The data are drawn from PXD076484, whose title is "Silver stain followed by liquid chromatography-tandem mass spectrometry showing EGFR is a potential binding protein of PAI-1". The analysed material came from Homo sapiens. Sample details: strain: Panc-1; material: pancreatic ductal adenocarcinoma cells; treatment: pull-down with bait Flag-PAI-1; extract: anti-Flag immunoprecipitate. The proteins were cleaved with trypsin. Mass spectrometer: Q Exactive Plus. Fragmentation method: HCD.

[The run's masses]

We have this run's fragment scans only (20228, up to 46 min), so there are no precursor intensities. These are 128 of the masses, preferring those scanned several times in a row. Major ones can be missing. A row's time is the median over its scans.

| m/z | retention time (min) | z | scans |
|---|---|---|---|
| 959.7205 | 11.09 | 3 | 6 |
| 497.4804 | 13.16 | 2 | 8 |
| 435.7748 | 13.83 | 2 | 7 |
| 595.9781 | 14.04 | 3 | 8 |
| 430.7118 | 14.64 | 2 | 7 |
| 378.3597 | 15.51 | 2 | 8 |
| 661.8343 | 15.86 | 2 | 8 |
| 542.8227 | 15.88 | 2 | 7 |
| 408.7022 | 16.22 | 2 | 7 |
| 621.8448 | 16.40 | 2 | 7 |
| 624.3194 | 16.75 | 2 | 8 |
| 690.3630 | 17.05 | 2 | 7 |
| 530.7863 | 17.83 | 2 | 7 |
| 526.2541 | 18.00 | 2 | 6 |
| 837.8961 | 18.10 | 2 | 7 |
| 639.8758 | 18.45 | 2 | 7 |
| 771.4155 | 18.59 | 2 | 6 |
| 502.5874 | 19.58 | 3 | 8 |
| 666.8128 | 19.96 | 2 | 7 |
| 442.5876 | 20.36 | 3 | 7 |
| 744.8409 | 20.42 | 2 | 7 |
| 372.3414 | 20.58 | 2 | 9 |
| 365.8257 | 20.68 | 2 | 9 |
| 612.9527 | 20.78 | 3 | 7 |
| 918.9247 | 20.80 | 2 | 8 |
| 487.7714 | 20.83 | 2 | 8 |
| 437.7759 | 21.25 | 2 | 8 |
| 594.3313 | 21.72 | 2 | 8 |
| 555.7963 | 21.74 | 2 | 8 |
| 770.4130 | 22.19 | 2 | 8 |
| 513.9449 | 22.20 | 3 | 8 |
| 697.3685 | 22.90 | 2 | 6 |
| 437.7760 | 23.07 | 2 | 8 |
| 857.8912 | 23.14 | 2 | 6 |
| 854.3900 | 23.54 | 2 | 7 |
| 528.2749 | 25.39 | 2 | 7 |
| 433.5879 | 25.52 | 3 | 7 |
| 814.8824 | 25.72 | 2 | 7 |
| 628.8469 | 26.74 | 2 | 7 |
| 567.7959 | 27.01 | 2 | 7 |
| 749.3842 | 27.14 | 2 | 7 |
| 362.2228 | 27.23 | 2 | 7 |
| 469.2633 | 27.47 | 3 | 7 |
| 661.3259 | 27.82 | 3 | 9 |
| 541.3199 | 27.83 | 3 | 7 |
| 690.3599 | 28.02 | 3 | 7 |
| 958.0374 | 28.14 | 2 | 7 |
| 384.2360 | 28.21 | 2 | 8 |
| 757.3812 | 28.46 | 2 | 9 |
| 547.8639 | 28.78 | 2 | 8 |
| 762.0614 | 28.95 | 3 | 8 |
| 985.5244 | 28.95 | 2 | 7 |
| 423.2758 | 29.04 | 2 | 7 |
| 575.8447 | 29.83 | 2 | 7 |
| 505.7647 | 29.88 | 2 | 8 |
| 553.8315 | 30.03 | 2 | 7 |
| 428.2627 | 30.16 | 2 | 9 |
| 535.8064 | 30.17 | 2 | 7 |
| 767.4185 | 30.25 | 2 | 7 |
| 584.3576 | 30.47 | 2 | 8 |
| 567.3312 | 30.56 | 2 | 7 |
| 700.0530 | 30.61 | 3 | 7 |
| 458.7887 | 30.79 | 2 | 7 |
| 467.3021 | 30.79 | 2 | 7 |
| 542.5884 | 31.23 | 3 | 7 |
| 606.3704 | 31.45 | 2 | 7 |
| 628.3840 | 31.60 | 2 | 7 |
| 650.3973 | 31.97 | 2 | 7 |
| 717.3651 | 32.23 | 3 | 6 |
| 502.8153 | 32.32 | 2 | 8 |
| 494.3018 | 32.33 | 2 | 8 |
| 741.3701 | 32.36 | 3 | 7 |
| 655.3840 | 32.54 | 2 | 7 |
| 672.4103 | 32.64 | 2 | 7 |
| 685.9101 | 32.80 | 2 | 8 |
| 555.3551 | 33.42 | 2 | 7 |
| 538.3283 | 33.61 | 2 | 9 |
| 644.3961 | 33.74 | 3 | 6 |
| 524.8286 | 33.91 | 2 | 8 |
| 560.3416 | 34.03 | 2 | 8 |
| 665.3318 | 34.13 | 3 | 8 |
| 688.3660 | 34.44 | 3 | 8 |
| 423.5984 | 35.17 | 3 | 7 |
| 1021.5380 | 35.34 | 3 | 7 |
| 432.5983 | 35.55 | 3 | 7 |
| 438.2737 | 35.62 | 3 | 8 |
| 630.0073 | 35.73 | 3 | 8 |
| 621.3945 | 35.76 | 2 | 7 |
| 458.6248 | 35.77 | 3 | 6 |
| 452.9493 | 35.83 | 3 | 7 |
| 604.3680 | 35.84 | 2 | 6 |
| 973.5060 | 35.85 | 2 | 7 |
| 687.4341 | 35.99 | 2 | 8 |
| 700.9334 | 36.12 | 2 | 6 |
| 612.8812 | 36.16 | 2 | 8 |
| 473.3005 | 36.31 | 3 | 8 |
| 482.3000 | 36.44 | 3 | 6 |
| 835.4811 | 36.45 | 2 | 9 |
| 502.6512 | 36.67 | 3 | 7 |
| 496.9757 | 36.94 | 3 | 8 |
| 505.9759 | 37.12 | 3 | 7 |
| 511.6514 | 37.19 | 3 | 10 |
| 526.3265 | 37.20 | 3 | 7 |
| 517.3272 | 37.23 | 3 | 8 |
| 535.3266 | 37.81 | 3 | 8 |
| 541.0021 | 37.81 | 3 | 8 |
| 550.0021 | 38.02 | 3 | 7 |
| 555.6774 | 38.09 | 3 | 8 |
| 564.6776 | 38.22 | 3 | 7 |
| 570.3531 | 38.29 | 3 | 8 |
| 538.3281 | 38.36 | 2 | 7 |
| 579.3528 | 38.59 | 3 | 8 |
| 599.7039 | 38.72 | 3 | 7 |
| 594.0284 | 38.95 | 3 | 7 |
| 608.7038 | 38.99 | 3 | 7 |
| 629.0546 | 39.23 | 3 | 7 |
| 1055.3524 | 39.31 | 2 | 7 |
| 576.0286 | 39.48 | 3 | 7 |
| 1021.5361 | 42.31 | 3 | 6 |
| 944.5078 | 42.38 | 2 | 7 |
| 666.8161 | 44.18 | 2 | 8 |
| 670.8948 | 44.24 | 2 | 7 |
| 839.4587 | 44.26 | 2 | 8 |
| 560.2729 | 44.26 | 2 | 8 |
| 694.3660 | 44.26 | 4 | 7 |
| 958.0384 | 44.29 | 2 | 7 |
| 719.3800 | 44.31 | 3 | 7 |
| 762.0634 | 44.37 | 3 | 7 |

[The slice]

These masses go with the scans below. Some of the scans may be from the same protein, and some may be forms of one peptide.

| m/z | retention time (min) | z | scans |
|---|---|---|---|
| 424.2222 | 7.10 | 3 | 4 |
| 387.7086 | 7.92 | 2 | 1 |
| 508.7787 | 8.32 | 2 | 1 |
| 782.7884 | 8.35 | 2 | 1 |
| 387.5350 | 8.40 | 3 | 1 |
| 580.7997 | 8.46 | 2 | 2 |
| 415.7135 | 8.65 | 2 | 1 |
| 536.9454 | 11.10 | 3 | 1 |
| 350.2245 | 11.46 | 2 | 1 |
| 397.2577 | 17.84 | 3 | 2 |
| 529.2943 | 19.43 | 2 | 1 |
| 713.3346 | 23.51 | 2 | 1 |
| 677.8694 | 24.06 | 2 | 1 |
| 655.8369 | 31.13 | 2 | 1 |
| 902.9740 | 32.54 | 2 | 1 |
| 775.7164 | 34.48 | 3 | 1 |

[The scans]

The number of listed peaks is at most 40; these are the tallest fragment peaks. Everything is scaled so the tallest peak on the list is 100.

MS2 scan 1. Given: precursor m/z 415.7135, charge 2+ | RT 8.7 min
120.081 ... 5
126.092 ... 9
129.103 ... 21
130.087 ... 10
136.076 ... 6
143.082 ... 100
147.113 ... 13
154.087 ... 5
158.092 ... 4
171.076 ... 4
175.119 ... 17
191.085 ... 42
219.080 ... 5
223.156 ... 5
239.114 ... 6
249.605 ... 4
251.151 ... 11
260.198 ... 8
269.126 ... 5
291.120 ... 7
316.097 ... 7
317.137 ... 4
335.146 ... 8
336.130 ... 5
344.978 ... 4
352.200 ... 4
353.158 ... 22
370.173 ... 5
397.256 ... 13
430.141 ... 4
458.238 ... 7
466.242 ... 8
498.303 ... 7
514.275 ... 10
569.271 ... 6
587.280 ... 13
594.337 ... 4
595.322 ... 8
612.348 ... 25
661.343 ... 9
Likeliest peptide: SMNTHLK (prob. 0.99)
Protein: Small nuclear ribonucleoprotein Sm D1 (SNRPD1, P62314)
Explained peaks:
m/z 147.113: y1
m/z 260.198: y2
m/z 397.256: y3
m/z 498.303: y4
m/z 612.348: y5
m/z 219.080: b2
m/z 129.103: y1-H2O
m/z 130.087: y1-NH3
m/z 594.337: y5-H2O
m/z 595.322: y5-NH3
m/z 316.097: b3-NH3
m/z 191.085: a2
m/z 335.146: internal-NTH-H2O
m/z 352.200: internal-THL
m/z 353.158: internal-NTH
m/z 466.242: internal-NTHL

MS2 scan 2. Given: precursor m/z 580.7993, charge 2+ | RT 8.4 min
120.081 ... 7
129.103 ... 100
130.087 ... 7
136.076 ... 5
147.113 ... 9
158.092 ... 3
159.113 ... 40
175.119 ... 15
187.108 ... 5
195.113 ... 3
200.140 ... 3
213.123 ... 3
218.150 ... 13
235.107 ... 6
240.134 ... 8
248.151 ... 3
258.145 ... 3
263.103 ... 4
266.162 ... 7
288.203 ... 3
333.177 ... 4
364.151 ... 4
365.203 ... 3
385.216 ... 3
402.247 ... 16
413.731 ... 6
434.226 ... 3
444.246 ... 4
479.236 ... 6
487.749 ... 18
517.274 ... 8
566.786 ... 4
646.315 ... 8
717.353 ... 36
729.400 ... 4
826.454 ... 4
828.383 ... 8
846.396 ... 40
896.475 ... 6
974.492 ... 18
Likeliest peptide: SVKEAEDNIR (prob. 0.99)
Protein: Prefoldin subunit 1 (PFDN1, O60925)
Explained peaks:
m/z 175.119: y1
m/z 288.203: y2
m/z 402.247: y3
m/z 517.274: y4
m/z 646.315: y5
m/z 717.353: y6
m/z 846.396: y7
m/z 974.492: y8
m/z 487.749: y8 2+
m/z 187.108: b2
m/z 444.246: b4
m/z 258.145: b5 2+
m/z 158.092: y1-NH3
m/z 385.216: y3-NH3
m/z 828.383: y7-H2O
m/z 479.236: y8-NH3 2+
m/z 159.113: a2

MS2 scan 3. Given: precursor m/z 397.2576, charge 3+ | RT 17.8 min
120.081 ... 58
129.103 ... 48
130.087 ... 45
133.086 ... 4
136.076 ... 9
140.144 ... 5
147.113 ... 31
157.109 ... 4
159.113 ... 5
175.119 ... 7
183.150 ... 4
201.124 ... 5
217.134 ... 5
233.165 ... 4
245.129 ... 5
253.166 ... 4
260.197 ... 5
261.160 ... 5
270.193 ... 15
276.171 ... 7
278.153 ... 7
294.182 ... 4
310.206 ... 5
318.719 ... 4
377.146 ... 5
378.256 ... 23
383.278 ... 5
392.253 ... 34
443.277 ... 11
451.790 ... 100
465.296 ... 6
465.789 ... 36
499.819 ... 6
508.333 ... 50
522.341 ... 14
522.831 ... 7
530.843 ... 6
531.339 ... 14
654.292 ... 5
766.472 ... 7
Likeliest peptide: RIIRPFFLK (prob. 0.99)
Protein: Receptor expression-enhancing protein 5 (REEP5, Q00765)
Explained peaks:
m/z 147.113: y1
m/z 260.197: y2
m/z 270.193: b2
m/z 383.278: b3
m/z 318.719: b5 2+
m/z 392.253: b6 2+
m/z 465.789: b7 2+
m/z 129.103: y1-H2O
m/z 130.087: y1-NH3
m/z 253.166: b2-NH3
m/z 310.206: b5-NH3 2+
m/z 766.472: b6-NH3
m/z 217.134: internal-PF-CO
m/z 233.165: internal-FL-CO
m/z 245.129: internal-PF
m/z 261.160: internal-FL
m/z 120.081: imm F

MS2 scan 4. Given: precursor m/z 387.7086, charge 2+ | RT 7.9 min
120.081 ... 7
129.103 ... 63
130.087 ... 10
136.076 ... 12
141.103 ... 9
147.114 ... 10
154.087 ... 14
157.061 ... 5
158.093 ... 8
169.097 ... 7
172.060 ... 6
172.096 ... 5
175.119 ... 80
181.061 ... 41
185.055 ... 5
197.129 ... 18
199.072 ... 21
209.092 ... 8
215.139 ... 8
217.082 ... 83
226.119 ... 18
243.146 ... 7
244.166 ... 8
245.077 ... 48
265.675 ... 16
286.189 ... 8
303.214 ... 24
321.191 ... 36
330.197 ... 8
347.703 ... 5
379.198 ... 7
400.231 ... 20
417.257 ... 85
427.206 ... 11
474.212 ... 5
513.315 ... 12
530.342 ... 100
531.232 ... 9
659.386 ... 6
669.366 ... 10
Likeliest peptide: EDLRGGK (prob. 0.25)
Explained peaks:
m/z 147.114: y1
m/z 417.257: y4
m/z 530.342: y5
m/z 265.675: y5 2+
m/z 245.077: b2
m/z 129.103: y1-H2O
m/z 130.087: y1-NH3
m/z 243.146: y3-H2O
m/z 400.231: y4-NH3
m/z 513.315: y5-NH3
m/z 217.082: a2
m/z 379.198: precursor-NH3 2+

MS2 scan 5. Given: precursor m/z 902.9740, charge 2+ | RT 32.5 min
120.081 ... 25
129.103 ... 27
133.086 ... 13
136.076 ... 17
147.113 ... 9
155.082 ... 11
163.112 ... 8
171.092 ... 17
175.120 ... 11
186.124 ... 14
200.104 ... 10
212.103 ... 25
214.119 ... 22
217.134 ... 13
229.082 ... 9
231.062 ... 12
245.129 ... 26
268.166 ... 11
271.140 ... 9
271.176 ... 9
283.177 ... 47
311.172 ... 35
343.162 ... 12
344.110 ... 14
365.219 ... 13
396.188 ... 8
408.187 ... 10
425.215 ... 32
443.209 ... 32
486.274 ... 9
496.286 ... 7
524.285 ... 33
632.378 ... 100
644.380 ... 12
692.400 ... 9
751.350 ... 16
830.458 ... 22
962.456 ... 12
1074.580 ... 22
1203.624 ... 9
Likeliest peptide: unidentified

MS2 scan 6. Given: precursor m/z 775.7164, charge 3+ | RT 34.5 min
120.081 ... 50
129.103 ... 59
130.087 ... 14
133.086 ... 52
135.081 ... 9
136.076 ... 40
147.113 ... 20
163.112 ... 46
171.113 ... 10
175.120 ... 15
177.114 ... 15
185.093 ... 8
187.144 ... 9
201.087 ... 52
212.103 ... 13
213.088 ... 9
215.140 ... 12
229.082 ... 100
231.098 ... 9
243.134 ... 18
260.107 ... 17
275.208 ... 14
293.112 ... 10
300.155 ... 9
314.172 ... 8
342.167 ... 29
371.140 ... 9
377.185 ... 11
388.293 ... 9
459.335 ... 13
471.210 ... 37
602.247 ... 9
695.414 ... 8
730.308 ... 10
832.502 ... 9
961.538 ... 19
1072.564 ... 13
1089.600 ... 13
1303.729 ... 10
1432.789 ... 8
Likeliest peptide: (+26)-SDLEMQYETLQEELMALKK (prob. 0.90)
Protein: Keratin, type I cytoskeletal 9 (KRT9, P35527) (or a close relative), a common contaminant
Explained peaks:
m/z 147.113: y1
m/z 275.208: y2
m/z 388.293: y3
m/z 459.335: y4
m/z 832.502: y7
m/z 961.538: y8
m/z 1089.600: y9
m/z 1303.729: y11
m/z 229.082: b2
m/z 342.167: b3
m/z 471.210: b4
m/z 602.247: b5
m/z 730.308: b6
m/z 129.103: y1-H2O
m/z 130.087: y1-NH3
m/z 1072.564: y9-NH3
m/z 201.087: a2
m/z 314.172: a3
m/z 187.144: internal-TL-CO
m/z 213.088: internal-ET-H2O
m/z 215.140: internal-TL
m/z 231.098: internal-ET
m/z 243.134: internal-LE
m/z 260.107: internal-MQ
m/z 293.112: internal-YE
m/z 136.076: imm Y

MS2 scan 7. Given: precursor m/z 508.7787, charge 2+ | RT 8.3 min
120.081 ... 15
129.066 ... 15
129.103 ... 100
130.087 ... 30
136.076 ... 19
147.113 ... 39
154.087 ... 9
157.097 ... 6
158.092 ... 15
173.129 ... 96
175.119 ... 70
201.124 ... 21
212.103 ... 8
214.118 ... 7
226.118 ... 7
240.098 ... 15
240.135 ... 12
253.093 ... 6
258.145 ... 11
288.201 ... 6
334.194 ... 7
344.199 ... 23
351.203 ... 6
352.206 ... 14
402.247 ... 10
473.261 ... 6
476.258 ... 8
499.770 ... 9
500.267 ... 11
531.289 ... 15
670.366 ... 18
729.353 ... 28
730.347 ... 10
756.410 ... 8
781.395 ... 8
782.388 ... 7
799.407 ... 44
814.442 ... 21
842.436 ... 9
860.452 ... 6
Likeliest peptide: SLERENIR (prob. 0.90)
Explained peaks:
m/z 175.119: y1
m/z 288.201: y2
m/z 402.247: y3
m/z 531.289: y4
m/z 344.199: y5 2+
m/z 201.124: b2
m/z 729.353: b6
m/z 842.436: b7
m/z 158.092: y1-NH3
m/z 670.366: y5-NH3
m/z 799.407: y6-NH3
m/z 173.129: a2
m/z 814.442: a7
m/z 499.770: precursor-H2O 2+
m/z 500.267: precursor-NH3 2+

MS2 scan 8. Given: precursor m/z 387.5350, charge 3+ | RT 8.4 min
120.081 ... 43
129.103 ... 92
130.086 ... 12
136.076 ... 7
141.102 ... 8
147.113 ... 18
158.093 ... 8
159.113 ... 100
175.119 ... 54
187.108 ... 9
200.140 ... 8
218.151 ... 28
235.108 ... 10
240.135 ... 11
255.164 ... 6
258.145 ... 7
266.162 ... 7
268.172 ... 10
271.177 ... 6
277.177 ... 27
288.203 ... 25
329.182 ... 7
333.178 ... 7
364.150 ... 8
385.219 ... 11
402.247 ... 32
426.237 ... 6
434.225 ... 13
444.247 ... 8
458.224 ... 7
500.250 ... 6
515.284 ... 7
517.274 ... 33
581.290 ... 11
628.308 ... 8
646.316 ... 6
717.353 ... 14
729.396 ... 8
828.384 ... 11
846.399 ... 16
The same neutral mass as scan 2, in a different charge state and at about the same time. Recurring here: scan 2's b5 2+, y1, y2, y3, y4, y5, y6 and y7.
Likeliest peptide: SVKEAEDNIR (prob. 0.99)
Protein: Prefoldin subunit 1 (PFDN1, O60925)
Explained peaks:
m/z 175.119: y1
m/z 288.203: y2
m/z 402.247: y3
m/z 517.274: y4
m/z 646.316: y5
m/z 717.353: y6
m/z 846.399: y7
m/z 187.108: b2
m/z 444.247: b4
m/z 515.284: b5
m/z 258.145: b5 2+
m/z 158.093: y1-NH3
m/z 271.177: y2-NH3
m/z 385.219: y3-NH3
m/z 500.250: y4-NH3
m/z 628.308: y5-H2O
m/z 828.384: y7-H2O
m/z 426.237: b4-H2O
m/z 159.113: a2
m/z 329.182: internal-KEA
m/z 458.224: internal-KEAE

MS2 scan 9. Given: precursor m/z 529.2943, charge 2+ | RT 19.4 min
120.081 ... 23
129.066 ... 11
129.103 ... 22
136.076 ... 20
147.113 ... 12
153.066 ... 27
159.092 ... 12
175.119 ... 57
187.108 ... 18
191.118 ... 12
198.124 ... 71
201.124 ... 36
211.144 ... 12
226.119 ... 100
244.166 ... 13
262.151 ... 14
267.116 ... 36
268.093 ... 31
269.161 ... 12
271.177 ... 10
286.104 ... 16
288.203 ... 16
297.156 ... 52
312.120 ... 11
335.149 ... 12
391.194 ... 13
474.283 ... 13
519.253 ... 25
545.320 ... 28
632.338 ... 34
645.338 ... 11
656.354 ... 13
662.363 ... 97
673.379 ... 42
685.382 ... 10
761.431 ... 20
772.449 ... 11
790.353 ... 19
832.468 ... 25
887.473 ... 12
Likeliest peptide: (+26)-QAAVC(cam)QVKK (prob. 0.85)
Protein: Cation-independent mannose-6-phosphate receptor (IGF2R, P11717)
Explained peaks:
m/z 147.113: y1
m/z 662.363: y5
m/z 761.431: y6
m/z 832.468: y7
m/z 226.119: b2
m/z 297.156: b3
m/z 129.103: y1-H2O
m/z 645.338: y5-NH3
m/z 198.124: a2
m/z 269.161: a3

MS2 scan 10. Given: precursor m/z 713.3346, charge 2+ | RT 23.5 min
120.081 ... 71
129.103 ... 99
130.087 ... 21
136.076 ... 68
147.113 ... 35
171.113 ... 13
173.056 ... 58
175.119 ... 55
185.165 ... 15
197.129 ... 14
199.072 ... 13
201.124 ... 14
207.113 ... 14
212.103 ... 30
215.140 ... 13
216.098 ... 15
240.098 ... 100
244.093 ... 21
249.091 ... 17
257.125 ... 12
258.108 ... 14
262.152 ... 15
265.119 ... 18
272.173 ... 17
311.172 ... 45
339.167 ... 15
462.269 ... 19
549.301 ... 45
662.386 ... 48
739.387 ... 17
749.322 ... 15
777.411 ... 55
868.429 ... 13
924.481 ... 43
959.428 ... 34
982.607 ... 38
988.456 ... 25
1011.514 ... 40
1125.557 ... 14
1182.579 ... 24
Likeliest peptide: DGAGNSFDLSSLSR (prob. 0.99)
Protein: Cation-independent mannose-6-phosphate receptor (IGF2R, P11717)
Explained peaks:
m/z 175.119: y1
m/z 262.152: y2
m/z 462.269: y4
m/z 549.301: y5
m/z 662.386: y6
m/z 777.411: y7
m/z 924.481: y8
m/z 1011.514: y9
m/z 1125.557: y10
m/z 1182.579: y11
m/z 173.056: b2
m/z 244.093: b3
m/z 216.098: a3
m/z 201.124: internal-LS
m/z 120.081: imm F

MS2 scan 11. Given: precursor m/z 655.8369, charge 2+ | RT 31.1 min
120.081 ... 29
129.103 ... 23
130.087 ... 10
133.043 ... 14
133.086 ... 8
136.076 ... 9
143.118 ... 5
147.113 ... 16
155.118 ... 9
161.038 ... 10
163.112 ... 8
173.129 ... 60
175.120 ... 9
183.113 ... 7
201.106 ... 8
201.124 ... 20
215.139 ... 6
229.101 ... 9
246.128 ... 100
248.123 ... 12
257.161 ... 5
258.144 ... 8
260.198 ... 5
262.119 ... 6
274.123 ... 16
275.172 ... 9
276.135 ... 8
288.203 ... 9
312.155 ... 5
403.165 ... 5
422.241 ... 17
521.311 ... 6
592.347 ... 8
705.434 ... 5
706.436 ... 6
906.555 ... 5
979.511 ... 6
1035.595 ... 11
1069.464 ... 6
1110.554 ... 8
Likeliest peptide: SIMDNFTEIIK (prob. 0.90)
Protein: Mediator of RNA polymerase II transcription subunit 22 (MED22, Q15528)
Explained peaks:
m/z 147.113: y1
m/z 260.198: y2
m/z 979.511: y8
m/z 1110.554: y9
m/z 201.124: b2
m/z 129.103: y1-H2O
m/z 130.087: y1-NH3
m/z 183.113: b2-H2O
m/z 173.129: a2
m/z 120.081: imm F
Apparently also in the isolation window: C(cam)IESLIAVFQK/2 at m/z 654.35, with b2 274.123, y2 275.172, b3 403.165, y3 422.241, y4 521.311, y5 592.347, y6 705.434

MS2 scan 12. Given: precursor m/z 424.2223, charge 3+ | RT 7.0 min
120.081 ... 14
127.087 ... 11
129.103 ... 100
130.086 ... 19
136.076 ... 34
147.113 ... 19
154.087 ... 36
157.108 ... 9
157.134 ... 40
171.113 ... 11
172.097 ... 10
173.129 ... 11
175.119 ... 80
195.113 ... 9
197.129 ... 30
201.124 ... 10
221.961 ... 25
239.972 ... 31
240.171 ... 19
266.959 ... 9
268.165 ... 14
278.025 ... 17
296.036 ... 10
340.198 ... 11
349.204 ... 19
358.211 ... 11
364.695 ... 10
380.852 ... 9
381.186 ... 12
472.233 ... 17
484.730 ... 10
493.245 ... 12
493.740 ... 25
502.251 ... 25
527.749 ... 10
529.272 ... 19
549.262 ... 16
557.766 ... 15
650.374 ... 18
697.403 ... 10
Likeliest peptide: none found

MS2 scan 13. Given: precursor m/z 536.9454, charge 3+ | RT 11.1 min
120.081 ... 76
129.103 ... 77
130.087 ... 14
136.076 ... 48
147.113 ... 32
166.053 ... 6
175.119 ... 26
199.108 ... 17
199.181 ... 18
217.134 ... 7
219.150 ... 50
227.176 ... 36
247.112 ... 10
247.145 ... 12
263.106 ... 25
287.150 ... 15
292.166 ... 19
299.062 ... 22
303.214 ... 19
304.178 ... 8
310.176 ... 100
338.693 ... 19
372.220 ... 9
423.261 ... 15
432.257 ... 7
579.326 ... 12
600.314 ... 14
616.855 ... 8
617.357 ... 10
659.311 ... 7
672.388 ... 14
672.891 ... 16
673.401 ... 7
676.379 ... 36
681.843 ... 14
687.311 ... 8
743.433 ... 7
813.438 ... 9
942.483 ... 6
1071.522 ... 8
Likeliest peptide: FVYKEEHPFEKR (prob. 0.99)
Protein: Gamma-aminobutyric acid receptor-associated protein (GABARAP, O95166)
Explained peaks:
m/z 175.119: y1
m/z 303.214: y2
m/z 432.257: y3
m/z 579.326: y4
m/z 676.379: y5
m/z 338.693: y5 2+
m/z 813.438: y6
m/z 942.483: y7
m/z 1071.522: y8
m/z 600.314: y9 2+
m/z 681.843: y10 2+
m/z 247.145: b2
m/z 219.150: a2
m/z 292.166: internal-YK
m/z 120.081: imm F
m/z 136.076: imm Y

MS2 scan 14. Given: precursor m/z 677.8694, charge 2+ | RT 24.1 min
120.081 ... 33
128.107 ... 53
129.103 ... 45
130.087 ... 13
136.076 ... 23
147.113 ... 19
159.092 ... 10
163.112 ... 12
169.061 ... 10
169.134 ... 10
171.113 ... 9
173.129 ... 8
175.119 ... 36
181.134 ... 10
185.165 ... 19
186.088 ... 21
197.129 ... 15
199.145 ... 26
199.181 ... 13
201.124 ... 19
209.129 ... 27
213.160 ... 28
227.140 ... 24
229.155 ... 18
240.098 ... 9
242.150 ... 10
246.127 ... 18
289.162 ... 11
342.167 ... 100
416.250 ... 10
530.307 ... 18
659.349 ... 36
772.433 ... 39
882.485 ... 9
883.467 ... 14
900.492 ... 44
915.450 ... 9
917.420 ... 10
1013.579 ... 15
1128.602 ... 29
Likeliest peptide: (ac)-LADIQIEQLNR (prob. 0.85)
Protein: Prefoldin subunit 1 (PFDN1, O60925)
Explained peaks:
m/z 175.119: y1
m/z 289.162: y2
m/z 530.307: y4
m/z 659.349: y5
m/z 772.433: y6
m/z 900.492: y7
m/z 1013.579: y8
m/z 1128.602: y9
m/z 227.140: b2
m/z 342.167: b3
m/z 882.485: y7-H2O
m/z 883.467: y7-NH3
m/z 209.129: b2-H2O
m/z 128.107: a1
m/z 199.145: a2
m/z 242.150: internal-IQ

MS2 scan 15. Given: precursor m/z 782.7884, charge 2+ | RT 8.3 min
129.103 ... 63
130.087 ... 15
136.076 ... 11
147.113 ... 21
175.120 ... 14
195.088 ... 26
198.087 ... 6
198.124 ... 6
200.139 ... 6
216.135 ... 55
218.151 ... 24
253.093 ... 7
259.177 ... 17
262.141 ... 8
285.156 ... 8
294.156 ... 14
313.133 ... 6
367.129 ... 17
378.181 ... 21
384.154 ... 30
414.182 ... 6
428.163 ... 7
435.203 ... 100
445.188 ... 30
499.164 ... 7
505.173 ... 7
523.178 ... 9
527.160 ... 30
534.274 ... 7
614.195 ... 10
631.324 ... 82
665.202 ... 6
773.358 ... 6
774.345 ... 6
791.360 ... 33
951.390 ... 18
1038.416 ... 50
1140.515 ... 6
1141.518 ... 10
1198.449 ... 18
Likeliest peptide: KSC(triox)C(cam)SC(cam)C(cam)PVGC(cam)AK (prob. 0.90)
Protein: Metallothionein-2 (MT2A, P02795) (or a close relative)
Explained peaks:
m/z 147.113: y1
m/z 218.151: y2
m/z 378.181: y3
m/z 435.203: y4
m/z 534.274: y5
m/z 631.324: y6
m/z 791.360: y7
m/z 951.390: y8
m/z 1038.416: y9
m/z 1198.449: y10
m/z 216.135: b2
m/z 367.129: b3
m/z 527.160: b4
m/z 614.195: b5
m/z 129.103: y1-H2O
m/z 130.087: y1-NH3
m/z 200.139: y2-H2O
m/z 198.124: b2-H2O
m/z 499.164: a4
m/z 414.182: internal-C(cam)PVG

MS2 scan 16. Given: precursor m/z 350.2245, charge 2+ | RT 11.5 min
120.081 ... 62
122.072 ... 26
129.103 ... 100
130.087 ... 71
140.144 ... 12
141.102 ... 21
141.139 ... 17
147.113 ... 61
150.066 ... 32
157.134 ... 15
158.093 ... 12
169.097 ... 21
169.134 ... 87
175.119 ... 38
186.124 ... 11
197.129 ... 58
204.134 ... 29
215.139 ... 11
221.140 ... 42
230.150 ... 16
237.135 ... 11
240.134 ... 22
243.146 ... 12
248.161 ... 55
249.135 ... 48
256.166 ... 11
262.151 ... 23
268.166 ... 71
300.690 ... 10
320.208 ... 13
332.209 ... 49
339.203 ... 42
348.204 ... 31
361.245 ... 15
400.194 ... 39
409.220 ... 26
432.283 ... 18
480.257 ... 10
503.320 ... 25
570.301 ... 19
Likeliest peptide: VPAATLK (prob. 0.90); VPAALTK (prob. 0.10)
Two adjacent residues could be the other way round.
Protein: Ubiquitin carboxyl-terminal hydrolase 49 (USP49, Q70CQ1)
Explained peaks for the leading candidate:
m/z 147.113: y1
m/z 361.245: y3
m/z 432.283: y4
m/z 503.320: y5
m/z 300.690: y6 2+
m/z 197.129: b2
m/z 268.166: b3
m/z 339.203: b4
m/z 129.103: y1-H2O
m/z 130.087: y1-NH3
m/z 169.134: a2
m/z 240.134: internal-PAA

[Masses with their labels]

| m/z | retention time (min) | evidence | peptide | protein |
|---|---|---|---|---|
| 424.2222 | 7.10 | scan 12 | no label | - |
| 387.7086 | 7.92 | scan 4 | EDLRGGK (only a guess) | - |
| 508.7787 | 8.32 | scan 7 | SLERENIR | - |
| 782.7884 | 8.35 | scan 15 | KSC(triox)C(cam)SC(cam)C(cam)PVGC(cam)AK | MT2A (or a close relative) |
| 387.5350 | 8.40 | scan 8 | SVKEAEDNIR | PFDN1 |
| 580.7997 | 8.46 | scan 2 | SVKEAEDNIR | PFDN1 |
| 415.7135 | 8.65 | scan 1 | SMNTHLK | SNRPD1 |
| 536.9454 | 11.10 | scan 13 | FVYKEEHPFEKR | GABARAP |
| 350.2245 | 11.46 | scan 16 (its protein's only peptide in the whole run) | VPAATLK | USP49 (rests on one peptide) |
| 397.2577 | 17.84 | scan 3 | RIIRPFFLK | REEP5 |
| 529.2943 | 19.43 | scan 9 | (+26)-QAAVC(cam)QVKK | IGF2R |
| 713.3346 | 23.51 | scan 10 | DGAGNSFDLSSLSR | IGF2R |
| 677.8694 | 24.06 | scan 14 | (ac)-LADIQIEQLNR | PFDN1 |
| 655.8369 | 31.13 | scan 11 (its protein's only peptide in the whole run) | SIMDNFTEIIK | MED22 (rests on one peptide) |
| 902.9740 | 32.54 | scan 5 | no label | - |
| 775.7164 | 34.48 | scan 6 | (+26)-SDLEMQYETLQEELMALKK | KRT9 (or a close relative), a contaminant |

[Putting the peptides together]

- Scans 2, 8 and 14: 2 peptides of Prefoldin subunit 1 (PFDN1, O60925). These scans cover residues 29-39 and 104-113 of its 122 residues.
- Scans 9 and 10: 2 peptides of Cation-independent mannose-6-phosphate receptor (IGF2R, P11717). These scans cover residues 378-386 and 1373-1386 of its 2491 residues.